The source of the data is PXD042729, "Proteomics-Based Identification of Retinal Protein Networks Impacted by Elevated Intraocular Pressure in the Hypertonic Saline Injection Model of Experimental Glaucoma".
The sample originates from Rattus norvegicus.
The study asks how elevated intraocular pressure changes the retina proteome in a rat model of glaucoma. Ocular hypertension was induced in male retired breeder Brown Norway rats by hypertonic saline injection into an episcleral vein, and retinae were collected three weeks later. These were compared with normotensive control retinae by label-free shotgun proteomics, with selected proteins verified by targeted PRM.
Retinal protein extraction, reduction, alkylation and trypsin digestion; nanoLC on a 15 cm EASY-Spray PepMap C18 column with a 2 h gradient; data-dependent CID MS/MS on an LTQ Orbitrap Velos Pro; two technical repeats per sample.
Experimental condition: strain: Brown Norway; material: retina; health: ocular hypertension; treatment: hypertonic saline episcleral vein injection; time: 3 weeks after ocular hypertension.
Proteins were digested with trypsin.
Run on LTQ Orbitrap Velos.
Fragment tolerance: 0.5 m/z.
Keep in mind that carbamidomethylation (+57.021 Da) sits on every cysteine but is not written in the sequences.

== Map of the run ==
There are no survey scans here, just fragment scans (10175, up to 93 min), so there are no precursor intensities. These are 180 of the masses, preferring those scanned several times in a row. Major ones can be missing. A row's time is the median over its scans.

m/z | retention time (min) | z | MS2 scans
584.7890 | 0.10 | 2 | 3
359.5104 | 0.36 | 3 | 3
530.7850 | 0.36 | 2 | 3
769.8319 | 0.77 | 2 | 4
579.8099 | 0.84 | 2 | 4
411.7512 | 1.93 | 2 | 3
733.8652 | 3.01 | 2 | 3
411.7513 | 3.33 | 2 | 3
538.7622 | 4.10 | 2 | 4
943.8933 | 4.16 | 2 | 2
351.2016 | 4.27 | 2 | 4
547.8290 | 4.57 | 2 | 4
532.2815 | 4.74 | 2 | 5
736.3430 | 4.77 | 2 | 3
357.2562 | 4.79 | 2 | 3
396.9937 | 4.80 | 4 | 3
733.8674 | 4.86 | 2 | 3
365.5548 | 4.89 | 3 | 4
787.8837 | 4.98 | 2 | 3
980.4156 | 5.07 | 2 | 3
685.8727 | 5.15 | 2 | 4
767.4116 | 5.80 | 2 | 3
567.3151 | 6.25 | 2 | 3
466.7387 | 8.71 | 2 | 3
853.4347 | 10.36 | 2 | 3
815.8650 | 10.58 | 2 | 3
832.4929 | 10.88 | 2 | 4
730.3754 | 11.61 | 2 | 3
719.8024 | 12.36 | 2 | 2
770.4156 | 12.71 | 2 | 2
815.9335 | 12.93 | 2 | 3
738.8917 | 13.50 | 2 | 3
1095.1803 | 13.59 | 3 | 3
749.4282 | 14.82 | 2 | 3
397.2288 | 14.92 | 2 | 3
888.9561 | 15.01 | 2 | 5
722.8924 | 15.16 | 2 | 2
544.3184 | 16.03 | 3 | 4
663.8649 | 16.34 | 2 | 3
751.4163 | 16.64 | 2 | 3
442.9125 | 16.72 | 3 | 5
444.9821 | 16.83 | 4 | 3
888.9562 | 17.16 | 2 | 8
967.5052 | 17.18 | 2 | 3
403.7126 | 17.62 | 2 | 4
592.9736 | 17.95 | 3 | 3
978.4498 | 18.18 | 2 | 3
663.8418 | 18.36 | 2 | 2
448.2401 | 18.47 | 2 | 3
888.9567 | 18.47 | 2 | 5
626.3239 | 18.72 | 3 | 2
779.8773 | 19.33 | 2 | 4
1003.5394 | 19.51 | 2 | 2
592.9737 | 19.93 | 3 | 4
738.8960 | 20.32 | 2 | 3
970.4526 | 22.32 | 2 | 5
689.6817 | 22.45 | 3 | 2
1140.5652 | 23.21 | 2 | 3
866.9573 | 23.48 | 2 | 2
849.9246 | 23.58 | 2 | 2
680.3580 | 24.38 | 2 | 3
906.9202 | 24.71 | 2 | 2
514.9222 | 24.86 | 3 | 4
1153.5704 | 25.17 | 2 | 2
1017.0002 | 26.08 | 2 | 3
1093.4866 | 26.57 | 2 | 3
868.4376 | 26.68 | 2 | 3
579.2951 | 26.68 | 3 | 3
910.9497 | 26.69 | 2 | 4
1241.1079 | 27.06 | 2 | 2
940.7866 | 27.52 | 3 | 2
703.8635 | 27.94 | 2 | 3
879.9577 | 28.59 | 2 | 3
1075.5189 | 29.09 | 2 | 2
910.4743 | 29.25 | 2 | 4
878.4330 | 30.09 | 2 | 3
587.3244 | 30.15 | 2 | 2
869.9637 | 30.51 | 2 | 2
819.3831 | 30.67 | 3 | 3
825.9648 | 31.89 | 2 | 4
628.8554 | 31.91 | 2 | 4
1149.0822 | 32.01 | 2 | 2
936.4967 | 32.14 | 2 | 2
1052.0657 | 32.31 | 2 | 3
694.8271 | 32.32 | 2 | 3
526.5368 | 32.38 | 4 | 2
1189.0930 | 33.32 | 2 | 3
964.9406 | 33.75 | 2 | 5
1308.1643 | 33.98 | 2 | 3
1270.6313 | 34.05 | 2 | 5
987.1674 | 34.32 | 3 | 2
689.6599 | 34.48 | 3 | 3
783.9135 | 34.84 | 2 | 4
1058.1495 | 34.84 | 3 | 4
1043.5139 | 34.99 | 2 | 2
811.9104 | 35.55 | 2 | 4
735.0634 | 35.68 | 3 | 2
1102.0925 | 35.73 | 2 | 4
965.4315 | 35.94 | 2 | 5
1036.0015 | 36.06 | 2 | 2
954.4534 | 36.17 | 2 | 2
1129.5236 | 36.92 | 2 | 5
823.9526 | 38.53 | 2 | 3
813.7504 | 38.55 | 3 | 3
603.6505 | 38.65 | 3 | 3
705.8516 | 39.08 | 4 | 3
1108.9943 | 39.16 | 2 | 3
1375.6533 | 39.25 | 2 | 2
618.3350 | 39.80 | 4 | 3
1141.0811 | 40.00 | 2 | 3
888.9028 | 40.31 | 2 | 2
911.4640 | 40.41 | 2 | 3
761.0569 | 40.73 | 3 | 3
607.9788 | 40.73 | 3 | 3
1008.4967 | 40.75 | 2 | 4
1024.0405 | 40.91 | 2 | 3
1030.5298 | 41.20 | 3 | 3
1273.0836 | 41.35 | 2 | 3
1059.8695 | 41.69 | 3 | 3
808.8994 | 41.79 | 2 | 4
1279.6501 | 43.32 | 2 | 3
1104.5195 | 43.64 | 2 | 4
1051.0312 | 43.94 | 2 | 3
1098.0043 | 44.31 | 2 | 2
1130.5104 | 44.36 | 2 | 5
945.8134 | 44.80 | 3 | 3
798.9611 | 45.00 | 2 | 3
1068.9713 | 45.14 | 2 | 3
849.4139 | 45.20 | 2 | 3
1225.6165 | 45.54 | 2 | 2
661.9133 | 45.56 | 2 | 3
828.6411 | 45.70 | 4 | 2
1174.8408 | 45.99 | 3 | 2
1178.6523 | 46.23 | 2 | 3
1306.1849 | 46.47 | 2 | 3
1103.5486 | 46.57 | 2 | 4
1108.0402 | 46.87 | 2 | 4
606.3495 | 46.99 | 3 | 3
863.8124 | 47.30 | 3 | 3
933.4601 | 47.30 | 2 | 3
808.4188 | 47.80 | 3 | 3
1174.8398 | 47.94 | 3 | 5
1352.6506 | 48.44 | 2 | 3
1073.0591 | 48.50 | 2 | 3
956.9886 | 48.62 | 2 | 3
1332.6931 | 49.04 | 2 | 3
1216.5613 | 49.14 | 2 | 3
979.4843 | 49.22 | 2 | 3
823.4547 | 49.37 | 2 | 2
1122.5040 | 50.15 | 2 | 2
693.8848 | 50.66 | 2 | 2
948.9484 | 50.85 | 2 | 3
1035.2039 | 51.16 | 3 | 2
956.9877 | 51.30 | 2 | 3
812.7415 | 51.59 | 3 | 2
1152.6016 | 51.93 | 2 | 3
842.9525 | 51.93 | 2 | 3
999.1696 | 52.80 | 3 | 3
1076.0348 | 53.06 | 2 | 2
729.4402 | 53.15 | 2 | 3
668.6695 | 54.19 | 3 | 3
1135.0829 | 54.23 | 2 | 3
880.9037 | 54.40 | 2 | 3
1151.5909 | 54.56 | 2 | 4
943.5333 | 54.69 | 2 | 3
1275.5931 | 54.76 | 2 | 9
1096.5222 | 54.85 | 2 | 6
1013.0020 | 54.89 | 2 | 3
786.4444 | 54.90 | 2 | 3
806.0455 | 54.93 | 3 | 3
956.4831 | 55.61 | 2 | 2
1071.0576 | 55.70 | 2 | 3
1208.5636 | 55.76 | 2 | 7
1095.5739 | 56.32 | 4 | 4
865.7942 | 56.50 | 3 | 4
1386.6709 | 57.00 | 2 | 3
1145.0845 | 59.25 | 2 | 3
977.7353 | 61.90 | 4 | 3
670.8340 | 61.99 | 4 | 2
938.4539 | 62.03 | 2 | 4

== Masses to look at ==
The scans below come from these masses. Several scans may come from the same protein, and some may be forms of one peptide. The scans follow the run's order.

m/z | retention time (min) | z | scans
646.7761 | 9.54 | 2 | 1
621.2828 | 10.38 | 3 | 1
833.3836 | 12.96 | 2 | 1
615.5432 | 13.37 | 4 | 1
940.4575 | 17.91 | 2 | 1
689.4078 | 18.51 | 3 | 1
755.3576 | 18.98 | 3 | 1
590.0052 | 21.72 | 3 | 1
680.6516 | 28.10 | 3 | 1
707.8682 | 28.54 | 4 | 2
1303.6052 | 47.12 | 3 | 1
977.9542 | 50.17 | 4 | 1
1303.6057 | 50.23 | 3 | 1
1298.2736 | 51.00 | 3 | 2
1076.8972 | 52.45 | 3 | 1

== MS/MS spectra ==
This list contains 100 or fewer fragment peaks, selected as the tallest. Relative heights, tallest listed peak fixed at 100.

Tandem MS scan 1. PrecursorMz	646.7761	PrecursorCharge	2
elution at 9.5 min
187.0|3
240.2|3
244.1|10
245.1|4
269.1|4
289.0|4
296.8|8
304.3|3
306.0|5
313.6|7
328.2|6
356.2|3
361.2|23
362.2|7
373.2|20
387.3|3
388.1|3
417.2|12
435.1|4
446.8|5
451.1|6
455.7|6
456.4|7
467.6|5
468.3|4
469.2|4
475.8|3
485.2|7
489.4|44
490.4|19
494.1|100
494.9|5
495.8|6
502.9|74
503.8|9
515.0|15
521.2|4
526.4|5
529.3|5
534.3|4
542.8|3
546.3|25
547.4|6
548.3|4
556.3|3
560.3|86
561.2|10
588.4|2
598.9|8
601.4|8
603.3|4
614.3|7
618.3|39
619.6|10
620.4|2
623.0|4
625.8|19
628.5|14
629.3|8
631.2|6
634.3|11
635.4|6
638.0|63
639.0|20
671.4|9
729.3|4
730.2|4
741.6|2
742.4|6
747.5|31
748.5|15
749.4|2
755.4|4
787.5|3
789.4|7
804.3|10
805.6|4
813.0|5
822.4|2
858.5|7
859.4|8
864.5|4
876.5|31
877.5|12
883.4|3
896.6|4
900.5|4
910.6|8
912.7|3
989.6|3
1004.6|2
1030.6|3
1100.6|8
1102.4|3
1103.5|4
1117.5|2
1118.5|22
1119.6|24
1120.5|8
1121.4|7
Sequences that fit: {"(ac)-MDQEEEKGER": "99%"}
Protein: Purkinje cell protein 2 (L7), isoform CRA_b (Pcp2, A6KQ23)
Peak assignments: y(9)++ 560.3, y(8)++ 502.9, parent-H2O++ 638.0, y(4) 489.4, y(5) 618.3, y(6) 747.5, y(7) 876.5, b(4) 546.3, y(9) 1119.6, y(3) 361.2, b(9) 1118.5, y(4) 13C 490.4, y(6) 13C 748.5, b(3) 417.2, y(7) 13C 877.5, b(6) 804.3, y(5)-NH3 601.4, b(9)-H2O 1100.6, y(9) 13C 1120.5, y(7)-NH3 859.4, y(3) 13C 362.2, y(7)-H2O 858.5, b(4) 13C 547.4, b(4)-NH3 529.3, y(2) 304.3, b(8) 989.6, y(8) 1004.6

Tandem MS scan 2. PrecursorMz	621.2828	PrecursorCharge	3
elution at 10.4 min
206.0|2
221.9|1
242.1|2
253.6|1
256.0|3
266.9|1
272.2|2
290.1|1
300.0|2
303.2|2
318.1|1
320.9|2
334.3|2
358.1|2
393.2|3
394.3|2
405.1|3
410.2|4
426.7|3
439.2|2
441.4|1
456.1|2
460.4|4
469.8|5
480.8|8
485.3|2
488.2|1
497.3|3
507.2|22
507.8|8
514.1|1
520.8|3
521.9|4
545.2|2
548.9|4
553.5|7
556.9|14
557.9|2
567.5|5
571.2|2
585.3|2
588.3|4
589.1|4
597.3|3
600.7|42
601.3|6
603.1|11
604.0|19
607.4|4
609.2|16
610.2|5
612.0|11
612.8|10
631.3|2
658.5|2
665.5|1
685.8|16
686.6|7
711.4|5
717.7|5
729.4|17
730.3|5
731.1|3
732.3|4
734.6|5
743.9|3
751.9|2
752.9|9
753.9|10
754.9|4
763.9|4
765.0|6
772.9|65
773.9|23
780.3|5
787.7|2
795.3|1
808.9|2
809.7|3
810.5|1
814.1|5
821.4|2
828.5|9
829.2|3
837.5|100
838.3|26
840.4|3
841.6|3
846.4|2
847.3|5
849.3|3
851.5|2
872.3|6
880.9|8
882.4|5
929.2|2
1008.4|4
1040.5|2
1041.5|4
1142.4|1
Sequences that fit: {"TSESSEEVPEEEPEKR": "99%"}
Protein: Family with sequence similarity 169, member A (Fam169a, A0A8I6G2A6)
Peak assignments: y(14)++ 837.5, y(13)++ 772.9, y(8)++ 507.2, y(12)++ 729.4, y(11)++ 685.8, y(9)++ 556.9, b(11)++ 603.1, y(14)-H2O++ 828.5, y(15)++ 880.9, b(14)++ 780.3, b(7)-H2O 732.3, b(8) 849.3, b(4) 405.1, y(2) 303.2

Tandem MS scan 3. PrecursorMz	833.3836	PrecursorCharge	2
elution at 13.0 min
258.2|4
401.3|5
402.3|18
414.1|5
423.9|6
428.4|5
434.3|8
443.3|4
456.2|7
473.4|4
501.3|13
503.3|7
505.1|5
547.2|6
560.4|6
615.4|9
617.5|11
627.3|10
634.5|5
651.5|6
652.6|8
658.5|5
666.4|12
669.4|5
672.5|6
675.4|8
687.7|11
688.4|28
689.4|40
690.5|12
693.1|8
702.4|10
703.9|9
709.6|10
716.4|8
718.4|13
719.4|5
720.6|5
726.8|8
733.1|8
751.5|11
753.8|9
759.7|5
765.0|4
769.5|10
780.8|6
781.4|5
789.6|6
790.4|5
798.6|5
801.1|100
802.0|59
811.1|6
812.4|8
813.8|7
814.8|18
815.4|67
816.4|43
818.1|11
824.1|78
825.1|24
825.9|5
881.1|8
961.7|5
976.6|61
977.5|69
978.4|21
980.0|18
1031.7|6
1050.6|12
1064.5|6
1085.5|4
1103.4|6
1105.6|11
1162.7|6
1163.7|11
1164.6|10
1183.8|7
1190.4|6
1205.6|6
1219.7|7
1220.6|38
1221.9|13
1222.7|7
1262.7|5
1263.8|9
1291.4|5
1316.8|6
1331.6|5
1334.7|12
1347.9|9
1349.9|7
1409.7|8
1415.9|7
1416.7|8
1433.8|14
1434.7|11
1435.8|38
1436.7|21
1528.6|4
Sequences that fit: {"MSLDIQCEQLSDAR": "98%"}
Protein: Ribonuclease inhibitor (Rnh1, P29315)
Peak assignments: parent-H2O++ 824.1, b(8) 977.5, y(6) 689.4, b(6) 688.4, y(8) 978.4, y(6) 13C 690.5, y(11) 1334.7, b(9) 1105.6, y(10) 1219.7, b(5) 560.4, y(6)-NH3 672.5

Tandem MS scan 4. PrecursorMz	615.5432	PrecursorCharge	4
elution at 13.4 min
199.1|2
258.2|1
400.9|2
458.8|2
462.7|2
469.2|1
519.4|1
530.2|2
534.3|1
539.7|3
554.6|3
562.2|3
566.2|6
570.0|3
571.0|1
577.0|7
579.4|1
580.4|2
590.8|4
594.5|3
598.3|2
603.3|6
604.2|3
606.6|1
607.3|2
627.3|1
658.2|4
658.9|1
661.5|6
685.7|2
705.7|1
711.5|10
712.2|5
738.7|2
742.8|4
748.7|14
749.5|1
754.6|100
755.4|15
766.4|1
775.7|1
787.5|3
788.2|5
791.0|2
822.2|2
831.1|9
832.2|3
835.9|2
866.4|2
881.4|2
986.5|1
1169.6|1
Sequences that fit: {"VVECEDGSSDKDARPALETQPR": "90%"}
Protein: Family with sequence similarity 169, member A (Fam169a, A0A8I6G2A6)
Peak assignments: y(20)+++ 754.6, y(13)++ or y(20)-H2O+++ 748.7, y(19)+++ 711.5, y(16)+++ 577.0, b(12)++ 661.5, y(18)+++ 658.2, y(10)++ 570.0, y(21)+++ 787.5

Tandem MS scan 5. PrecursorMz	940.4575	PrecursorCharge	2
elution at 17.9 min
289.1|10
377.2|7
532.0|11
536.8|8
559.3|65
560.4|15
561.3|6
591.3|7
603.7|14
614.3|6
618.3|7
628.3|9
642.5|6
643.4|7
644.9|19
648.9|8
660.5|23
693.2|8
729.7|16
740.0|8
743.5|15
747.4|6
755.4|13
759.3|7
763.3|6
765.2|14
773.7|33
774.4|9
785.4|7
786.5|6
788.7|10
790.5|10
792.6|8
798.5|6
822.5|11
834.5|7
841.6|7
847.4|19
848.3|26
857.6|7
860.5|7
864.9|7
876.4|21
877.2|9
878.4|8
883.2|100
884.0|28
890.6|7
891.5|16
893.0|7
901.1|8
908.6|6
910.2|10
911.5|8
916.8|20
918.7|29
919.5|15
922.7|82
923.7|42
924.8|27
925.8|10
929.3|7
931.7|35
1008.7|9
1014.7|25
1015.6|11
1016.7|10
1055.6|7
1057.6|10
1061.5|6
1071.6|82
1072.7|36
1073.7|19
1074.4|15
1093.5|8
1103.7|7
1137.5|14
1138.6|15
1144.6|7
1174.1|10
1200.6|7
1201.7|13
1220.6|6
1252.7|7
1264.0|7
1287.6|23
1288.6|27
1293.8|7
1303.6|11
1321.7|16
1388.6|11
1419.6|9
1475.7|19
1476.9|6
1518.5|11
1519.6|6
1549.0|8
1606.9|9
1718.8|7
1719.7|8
Sequences that fit: {"DAFASTSEGPEKTPVSTR": "99%"}
Protein: Family with sequence similarity 169, member A (Fam169a, A0A8I6G2A6)
Peak assignments: y(17)++ 883.2, y(10) 1071.6, y(5) 559.3, y(10) 13C 1072.7, parent-H2O++ 931.7, y(15)++ 773.7, y(9) 1014.7, y(6) 660.5, y(12) 1287.6, y(16)++ 847.4, y(14) 1475.7, b(13) 1321.7, y(5) 13C 560.4, b(11)-H2O 1074.4, y(9) 13C 1015.6, y(13) 1388.6, b(13)-H2O 1303.6, y(7) 788.7, y(11) 1200.6, y(6)-NH3 643.4, a(4) 377.2, y(6)-H2O 642.5, y(14) 13C 1476.9, b(12) 1220.6

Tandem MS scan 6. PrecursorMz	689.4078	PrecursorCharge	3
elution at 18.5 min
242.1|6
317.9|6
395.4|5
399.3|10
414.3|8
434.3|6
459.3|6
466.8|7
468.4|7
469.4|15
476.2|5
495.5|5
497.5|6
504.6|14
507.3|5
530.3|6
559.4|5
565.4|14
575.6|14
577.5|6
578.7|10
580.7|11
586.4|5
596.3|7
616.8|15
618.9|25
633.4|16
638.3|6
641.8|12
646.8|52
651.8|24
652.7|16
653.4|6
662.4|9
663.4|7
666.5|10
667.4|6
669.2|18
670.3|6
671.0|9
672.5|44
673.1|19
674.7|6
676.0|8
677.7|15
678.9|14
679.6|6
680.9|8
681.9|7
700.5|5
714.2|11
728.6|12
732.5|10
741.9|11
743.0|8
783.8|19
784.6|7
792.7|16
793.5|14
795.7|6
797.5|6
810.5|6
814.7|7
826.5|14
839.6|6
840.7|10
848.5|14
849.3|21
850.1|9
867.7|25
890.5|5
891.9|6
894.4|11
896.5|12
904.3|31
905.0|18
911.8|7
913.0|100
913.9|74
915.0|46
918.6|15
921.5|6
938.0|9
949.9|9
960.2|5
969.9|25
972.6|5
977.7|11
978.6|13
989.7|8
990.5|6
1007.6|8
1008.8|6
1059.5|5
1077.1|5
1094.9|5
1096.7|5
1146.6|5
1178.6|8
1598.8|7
Sequences that fit: {"IKELTNICSPIISKPKPK": "99%"}
Protein: Heat shock 70 kDa protein 4 (Hspa4, O88600)
Peak assignments: y(16)++ 913.0, y(16)-H2O++ 904.3, y(11)-H2O++ 618.9, y(17)+++ 651.8, y(4) 469.4, y(9)++ 504.6, y(13)++ 741.9, b(10)++ 578.7, y(7)++ 399.3, y(13)-H2O++ 732.5, y(6)-H2O 666.5, y(9) 1007.6, y(7) 797.5, b(9)++ 530.3, b(2) 242.1, b(8) 972.6, y(10) 1094.9, b(9) 1059.5

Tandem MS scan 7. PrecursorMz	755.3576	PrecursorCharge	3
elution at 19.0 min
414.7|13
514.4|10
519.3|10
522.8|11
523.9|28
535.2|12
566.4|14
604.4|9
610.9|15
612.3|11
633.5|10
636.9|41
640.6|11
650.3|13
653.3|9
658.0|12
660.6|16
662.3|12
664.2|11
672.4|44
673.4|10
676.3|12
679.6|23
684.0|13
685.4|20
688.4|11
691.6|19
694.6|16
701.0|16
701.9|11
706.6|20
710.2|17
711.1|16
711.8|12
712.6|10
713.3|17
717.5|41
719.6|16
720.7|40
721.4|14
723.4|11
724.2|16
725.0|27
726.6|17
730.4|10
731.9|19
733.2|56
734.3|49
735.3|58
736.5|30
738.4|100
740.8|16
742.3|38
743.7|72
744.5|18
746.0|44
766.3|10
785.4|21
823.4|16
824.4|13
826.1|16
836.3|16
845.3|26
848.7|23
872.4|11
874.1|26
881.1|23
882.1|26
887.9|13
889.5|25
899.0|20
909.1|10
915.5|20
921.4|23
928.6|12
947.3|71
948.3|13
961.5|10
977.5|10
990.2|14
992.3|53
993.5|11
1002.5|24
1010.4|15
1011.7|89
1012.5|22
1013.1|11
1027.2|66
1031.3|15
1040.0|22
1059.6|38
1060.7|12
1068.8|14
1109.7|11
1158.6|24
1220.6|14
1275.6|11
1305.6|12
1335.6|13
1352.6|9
Sequences that fit: {"NKEDQYEHLDAADMTKVEK": "99%"}
Protein: Heat shock 70 kDa protein 4 (Hspa4, O88600)
Peak assignments: y(17)++ 1011.7, y(13)++ 743.7, y(16)++ 947.3, y(6) 735.3, y(9) 992.3, b(11)++ 672.4, b(10)++ 636.9, b(18)++ 1059.6, y(6) 13C 736.5, y(15)++ or b(7)-H2O 889.5, y(12)++ 679.6, y(8) 921.4, y(11)++ 610.9, y(11) 1220.6, b(8)++ 522.8, y(9) 13C 993.5, y(5) 604.4

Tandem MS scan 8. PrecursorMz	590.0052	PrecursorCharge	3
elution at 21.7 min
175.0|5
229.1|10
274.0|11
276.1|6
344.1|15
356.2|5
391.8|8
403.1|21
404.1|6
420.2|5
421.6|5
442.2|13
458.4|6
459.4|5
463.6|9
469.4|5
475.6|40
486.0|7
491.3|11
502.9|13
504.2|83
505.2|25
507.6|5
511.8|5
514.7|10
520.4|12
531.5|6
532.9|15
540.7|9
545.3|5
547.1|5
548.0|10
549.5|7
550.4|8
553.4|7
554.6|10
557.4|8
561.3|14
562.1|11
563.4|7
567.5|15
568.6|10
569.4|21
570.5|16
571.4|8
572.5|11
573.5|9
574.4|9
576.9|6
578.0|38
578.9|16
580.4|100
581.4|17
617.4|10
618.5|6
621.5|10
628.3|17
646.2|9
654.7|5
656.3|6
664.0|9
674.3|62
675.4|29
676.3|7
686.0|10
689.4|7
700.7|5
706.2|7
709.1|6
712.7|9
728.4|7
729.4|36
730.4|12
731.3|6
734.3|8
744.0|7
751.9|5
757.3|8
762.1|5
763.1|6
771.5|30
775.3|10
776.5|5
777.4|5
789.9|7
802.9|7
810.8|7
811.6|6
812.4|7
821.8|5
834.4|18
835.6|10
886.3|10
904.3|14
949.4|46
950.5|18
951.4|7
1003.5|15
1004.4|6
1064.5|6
Sequences that fit: {"LNLQNKQSLTADPVVK": "90%"}
Protein: Heat shock 70 kDa protein 4 (Hspa4, O88600)
Peak assignments: y(7) 729.4, y(6) 628.3, y(4) 442.2, b(9)++ or y(10)-H2O++ 520.4, y(7) 13C 730.4, y(2)-NH3 229.1, b(12)++ 664.0, b(13)++ 712.7, y(5) 557.4, b(4) 469.4

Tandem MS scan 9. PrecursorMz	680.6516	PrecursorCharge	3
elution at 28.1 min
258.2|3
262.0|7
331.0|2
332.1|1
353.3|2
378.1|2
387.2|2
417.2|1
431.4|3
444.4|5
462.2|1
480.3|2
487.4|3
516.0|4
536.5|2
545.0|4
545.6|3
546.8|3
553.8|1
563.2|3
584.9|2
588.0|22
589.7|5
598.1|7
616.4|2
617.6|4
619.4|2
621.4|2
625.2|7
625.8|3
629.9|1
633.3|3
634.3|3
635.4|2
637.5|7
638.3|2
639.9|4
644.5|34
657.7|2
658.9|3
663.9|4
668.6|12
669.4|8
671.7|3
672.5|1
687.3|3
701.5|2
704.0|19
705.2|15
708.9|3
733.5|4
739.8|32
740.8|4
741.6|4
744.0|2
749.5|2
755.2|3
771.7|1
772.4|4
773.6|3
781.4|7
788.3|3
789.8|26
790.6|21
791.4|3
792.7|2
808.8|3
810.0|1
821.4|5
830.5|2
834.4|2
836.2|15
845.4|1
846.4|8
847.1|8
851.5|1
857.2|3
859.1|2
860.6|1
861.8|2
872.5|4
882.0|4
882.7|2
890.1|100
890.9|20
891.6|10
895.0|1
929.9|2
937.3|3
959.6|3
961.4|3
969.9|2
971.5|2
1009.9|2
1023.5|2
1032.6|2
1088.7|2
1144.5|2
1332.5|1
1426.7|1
Sequences that fit: {"TCSLTAASCPHFCSVLTK": "99%"}
Protein: Ribonuclease inhibitor (Rnh1, P29315)
Peak assignments: y(16)++ 890.1, y(13)++ 739.8, y(14)++ 789.8, y(16)-H2O+++ or y(16)-NH3+++ 588.0, y(12)++ 704.0, y(11)++ 668.6, y(15)++ 846.4, b(2) 262.0, y(9)++ 545.0, b(7)-H2O 687.3, b(5) 563.2, y(17)++ 969.9

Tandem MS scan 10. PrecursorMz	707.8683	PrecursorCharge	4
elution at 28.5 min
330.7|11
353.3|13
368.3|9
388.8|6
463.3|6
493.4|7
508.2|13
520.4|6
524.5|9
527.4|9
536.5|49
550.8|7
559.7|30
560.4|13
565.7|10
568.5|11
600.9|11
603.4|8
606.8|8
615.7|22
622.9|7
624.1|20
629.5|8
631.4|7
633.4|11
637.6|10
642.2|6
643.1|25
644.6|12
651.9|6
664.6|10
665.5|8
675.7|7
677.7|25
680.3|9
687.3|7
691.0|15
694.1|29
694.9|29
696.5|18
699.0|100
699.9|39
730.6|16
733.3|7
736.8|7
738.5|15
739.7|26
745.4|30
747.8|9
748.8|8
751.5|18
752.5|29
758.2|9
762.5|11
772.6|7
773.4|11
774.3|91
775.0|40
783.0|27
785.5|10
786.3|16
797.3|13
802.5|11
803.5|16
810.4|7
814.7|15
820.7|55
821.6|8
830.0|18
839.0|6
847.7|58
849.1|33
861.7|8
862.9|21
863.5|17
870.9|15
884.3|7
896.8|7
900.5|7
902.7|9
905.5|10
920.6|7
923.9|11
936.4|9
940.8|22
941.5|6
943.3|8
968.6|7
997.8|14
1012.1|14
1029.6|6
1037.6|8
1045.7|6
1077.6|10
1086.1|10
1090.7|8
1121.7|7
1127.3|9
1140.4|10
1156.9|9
Sequences that fit: {"ELQIHSLKDAFASTSEGPEKTPVSTR": "99%"}
Protein: Family with sequence similarity 169, member A (Fam169a, A0A8I6G2A6)
Peak assignments: y(15)++ 774.3, y(16)++ 847.7, y(10)++ 536.5, y(13)++ 694.9, y(18)++ 940.8, b(7)-H2O 803.5, y(14)++ 738.5, b(3)-H2O 353.3, b(10)++ 568.5, b(5)-H2O 603.4

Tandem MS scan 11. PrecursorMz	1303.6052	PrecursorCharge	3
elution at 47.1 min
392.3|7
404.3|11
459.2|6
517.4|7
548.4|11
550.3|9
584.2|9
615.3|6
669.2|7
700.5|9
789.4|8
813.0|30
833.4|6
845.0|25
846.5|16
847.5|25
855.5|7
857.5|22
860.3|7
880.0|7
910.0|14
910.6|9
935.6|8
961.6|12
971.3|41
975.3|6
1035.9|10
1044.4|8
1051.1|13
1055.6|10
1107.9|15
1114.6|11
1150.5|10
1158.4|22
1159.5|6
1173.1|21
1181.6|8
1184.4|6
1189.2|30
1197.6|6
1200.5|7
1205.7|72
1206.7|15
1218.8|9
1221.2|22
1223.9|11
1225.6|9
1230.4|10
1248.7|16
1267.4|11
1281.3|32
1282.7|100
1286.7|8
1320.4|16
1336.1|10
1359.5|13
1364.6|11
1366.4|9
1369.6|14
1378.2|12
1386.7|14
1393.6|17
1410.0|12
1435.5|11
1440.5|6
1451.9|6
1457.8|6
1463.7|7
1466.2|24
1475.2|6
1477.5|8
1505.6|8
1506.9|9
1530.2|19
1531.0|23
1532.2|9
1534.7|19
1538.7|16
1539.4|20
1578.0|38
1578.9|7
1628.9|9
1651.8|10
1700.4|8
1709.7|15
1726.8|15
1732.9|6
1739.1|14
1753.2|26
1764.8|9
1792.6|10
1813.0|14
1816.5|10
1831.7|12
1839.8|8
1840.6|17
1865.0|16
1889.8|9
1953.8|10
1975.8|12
Sequences that fit: {"MVDEDQDEEEEKDSILGQLQNLQNM(ox)DLDTIKEK": "85%", "M(ox)VDEDQDEEEEKDSILGQLQNLQNMDLDTIKEK": "5%"}
The peaks do not settle the modification site.
Protein: Complexin 4 (Cplx4, D3ZM85)
Peak assignments (first sequence): y(10)-NH3 1205.7, y(13) 1578.0, b(30)++ 1753.2, y(7) 846.5, y(26)++ 1538.7, y(10)-NH3 13C 1206.7, y(15)++ 910.0, y(24)++ 1410.0, y(8) 961.6, b(21)++ 1223.9, y(3) 404.3, b(15) 1792.6, y(32)++ 1889.8, b(12) 1477.5, y(13)++ 789.4, y(31)++ 1839.8, y(4) 517.4, y(12) 1463.7, y(13) 13C 1578.9, b(7) 833.4

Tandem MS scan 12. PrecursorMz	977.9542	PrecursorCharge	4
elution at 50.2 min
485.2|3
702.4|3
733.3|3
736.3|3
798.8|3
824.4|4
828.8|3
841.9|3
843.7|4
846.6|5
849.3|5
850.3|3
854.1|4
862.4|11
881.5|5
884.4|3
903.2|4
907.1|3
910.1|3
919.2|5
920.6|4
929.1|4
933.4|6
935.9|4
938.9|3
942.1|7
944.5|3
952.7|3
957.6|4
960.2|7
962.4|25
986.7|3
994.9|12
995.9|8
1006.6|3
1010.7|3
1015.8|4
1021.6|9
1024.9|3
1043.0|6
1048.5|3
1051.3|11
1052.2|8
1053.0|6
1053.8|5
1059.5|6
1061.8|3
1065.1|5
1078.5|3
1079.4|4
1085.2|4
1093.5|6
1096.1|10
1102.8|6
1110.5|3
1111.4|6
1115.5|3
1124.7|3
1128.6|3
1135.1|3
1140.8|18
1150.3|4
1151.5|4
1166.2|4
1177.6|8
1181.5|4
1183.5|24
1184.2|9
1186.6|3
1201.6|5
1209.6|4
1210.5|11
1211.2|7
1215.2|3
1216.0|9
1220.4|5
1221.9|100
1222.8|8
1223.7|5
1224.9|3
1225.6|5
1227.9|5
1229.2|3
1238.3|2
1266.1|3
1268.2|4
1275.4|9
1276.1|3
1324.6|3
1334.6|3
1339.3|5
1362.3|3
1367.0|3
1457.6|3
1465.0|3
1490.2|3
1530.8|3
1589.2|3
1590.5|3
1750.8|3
Sequences that fit: {"M(ox)VDEDQDEEEEKDSILGQLQNLQNMDLDTIKEK": "85%", "MVDEDQDEEEEKDSILGQLQNLQNM(ox)DLDTIKEK": "5%"}
The peaks do not settle the modification site.
Protein: Complexin 4 (Cplx4, D3ZM85)
Peak assignments (first sequence): y(31)+++ 1221.9, y(30)+++ 1183.5, y(17)++ 994.9, y(18)++ 1051.3, y(28)-H2O+++ 1096.1, y(31)-H2O+++ or y(31)-NH3+++ 1216.0, y(30)-H2O+++ or y(30)-NH3+++ 1177.6, b(7) 849.3, y(7) 846.6, b(19)++ 1110.5, b(7) 13C 850.3, y(11) 1334.6, y(26)++ 1530.8

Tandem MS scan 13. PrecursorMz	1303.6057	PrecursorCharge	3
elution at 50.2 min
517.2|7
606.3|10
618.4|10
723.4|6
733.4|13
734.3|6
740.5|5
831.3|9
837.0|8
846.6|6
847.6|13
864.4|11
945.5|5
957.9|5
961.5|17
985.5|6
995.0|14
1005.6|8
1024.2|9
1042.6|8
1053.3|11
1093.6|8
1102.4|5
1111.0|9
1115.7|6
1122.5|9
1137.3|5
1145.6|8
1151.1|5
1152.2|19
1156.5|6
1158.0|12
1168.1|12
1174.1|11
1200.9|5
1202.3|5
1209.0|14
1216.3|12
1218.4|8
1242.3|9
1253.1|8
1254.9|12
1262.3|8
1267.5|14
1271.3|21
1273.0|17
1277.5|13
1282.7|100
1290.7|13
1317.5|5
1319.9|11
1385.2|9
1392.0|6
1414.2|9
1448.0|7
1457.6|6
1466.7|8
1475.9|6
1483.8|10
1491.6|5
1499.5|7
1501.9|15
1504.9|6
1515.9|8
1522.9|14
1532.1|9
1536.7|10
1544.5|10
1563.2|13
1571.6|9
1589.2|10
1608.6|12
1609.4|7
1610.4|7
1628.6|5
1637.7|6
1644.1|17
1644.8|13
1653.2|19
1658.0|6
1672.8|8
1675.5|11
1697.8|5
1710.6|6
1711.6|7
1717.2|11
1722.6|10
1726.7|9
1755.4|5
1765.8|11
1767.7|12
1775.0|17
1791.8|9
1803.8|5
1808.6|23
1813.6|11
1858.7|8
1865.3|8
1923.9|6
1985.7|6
Sequences that fit: {"M(ox)VDEDQDEEEEKDSILGQLQNLQNMDLDTIKEK": "90%"}
Protein: Complexin 4 (Cplx4, D3ZM85)
Peak assignments: b(15) 1808.6, y(8) or b(16)++ 961.5, y(22)++ 1273.0, y(21)++ 1209.0, y(6) 733.4, y(32)+++ or b(32)+++ 1254.9, b(13) 1608.6, b(5) 606.3, y(5) 618.4, b(7)-H2O 831.3, b(26)++ 1532.1, b(19)++ 1111.0, y(14)-NH3 1672.8, b(10)-H2O 1218.4, b(13) 13C 1609.4, y(4) 517.2, y(7) 846.6, y(17)-H2O++ 985.5, y(11)-NH3 1317.5, y(20)++ 1151.1

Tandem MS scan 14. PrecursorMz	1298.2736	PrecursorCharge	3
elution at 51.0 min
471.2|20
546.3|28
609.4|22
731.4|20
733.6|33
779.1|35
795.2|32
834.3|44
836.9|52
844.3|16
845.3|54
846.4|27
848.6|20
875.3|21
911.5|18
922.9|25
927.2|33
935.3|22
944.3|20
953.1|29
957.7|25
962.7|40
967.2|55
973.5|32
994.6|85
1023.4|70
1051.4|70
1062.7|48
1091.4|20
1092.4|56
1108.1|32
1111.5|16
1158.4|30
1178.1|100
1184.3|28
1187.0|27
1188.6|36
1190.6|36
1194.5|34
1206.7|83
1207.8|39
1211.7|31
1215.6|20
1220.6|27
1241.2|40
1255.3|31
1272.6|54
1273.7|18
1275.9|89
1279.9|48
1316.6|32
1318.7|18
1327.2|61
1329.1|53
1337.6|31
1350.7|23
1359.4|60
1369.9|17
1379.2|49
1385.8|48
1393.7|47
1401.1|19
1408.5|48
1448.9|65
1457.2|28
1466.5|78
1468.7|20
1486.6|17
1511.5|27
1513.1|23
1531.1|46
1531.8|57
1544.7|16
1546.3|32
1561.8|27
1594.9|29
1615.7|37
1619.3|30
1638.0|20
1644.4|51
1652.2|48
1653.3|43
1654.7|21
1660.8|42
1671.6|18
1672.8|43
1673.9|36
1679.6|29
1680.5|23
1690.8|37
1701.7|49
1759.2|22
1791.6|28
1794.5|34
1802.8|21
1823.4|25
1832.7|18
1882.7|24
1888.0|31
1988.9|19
Against scan 12, this peptide measures about 15.99 Da lighter. Recurring here: that scan's y(17)++, y(18)++ and y(26)++.
Sequences that fit: {"MVDEDQDEEEEKDSILGQLQNLQNMDLDTIKEK": "99%"}
Protein: Complexin 4 (Cplx4, D3ZM85)
Peak assignments: y(17)++ 994.6, y(10) 1206.7, y(25)++ or b(25)++ 1466.5, y(18)++ 1051.4, y(9) 1092.4, y(22)++ 1272.6, b(22)++ 1279.9, y(28)++ 1652.2, y(26)++ 1531.1, y(10) 13C 1207.8, y(6) 733.6, y(23)++ 1337.6, b(14) 1679.6, b(10) 1220.6, y(13) 1561.8, b(14) 13C 1680.5, y(15) 1802.8, b(9) 1091.4, b(8)-H2O or b(16)-H2O++ 944.3, b(24)++ 1401.1, y(13)-NH3 1544.7

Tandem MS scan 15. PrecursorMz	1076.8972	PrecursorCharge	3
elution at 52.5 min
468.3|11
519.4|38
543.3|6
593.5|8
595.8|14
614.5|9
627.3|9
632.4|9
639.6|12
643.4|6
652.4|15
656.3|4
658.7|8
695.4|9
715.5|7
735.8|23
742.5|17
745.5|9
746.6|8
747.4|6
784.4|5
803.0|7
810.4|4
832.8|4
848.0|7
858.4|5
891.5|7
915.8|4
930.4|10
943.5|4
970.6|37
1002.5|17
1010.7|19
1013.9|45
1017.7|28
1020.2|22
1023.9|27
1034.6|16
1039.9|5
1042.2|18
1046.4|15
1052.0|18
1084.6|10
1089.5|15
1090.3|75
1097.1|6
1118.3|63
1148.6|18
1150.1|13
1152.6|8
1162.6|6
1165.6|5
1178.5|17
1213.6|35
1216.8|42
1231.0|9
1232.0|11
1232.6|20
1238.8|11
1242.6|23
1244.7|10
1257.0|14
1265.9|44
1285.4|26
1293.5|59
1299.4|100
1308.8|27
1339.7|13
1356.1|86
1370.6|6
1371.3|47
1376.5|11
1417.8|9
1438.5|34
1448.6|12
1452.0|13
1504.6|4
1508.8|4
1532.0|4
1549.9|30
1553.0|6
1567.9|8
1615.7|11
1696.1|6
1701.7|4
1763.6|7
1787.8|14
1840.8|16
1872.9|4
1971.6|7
Sequences that fit: {"ASLQELDLGSNKLGNTGIAALCSGLLLPSCR": "90%"}
Protein: Ribonuclease inhibitor (Rnh1, P29315)
Peak assignments: b(26)++ 1299.4, b(27)++ 1356.1, y(4) 519.4, y(25)-H2O++ 1285.4, b(25)++ 1242.6, b(23)-H2O++ 1148.6, y(20)-H2O++ 1042.2, y(9) 1002.5, b(12)-H2O 1238.8, y(18)++ 930.4, y(5) 632.4, y(13) 1417.8, y(6) 745.5, y(10) 1162.6, y(7) 858.4

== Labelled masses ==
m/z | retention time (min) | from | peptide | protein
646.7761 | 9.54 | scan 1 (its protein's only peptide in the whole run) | (ac)-MDQEEEKGER | Pcp2 (rests on one peptide)
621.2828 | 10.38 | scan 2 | TSESSEEVPEEEPEKR | Fam169a
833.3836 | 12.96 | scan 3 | MSLDIQCEQLSDAR | Rnh1
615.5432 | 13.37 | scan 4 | VVECEDGSSDKDARPALETQPR | Fam169a
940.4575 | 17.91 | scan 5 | DAFASTSEGPEKTPVSTR | Fam169a
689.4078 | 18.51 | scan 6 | IKELTNICSPIISKPKPK | Hspa4
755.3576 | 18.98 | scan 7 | NKEDQYEHLDAADMTKVEK | Hspa4
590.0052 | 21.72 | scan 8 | LNLQNKQSLTADPVVK | Hspa4
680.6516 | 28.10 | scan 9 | TCSLTAASCPHFCSVLTK | Rnh1
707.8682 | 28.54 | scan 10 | ELQIHSLKDAFASTSEGPEKTPVSTR | Fam169a
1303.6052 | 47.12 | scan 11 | MVDEDQDEEEEKDSILGQLQNLQNM(ox)DLDTIKEK (site uncertain) | Cplx4
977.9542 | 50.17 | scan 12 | M(ox)VDEDQDEEEEKDSILGQLQNLQNMDLDTIKEK (site uncertain) | Cplx4
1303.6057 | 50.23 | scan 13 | M(ox)VDEDQDEEEEKDSILGQLQNLQNMDLDTIKEK | Cplx4
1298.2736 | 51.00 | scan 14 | MVDEDQDEEEEKDSILGQLQNLQNMDLDTIKEK | Cplx4
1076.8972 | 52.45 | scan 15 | ASLQELDLGSNKLGNTGIAALCSGLLLPSCR | Rnh1

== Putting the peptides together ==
- Scans 2, 4, 5 and 10: 4 peptides of Family with sequence similarity 169, member A (Fam169a, A0A8I6G2A6). These scans cover residues 303-328 and 376-413 of its 666 residues.
- Scans 3, 9 and 15: 3 peptides of Ribonuclease inhibitor (Rnh1, P29315). These scans cover residues 1-14, 222-252 and 317-334 of its 456 residues.
- Scans 6, 7 and 8: 3 peptides of Heat shock 70 kDa protein 4 (Hspa4, O88600). These scans cover residues 718-736, 749-764 and 772-789 of its 840 residues.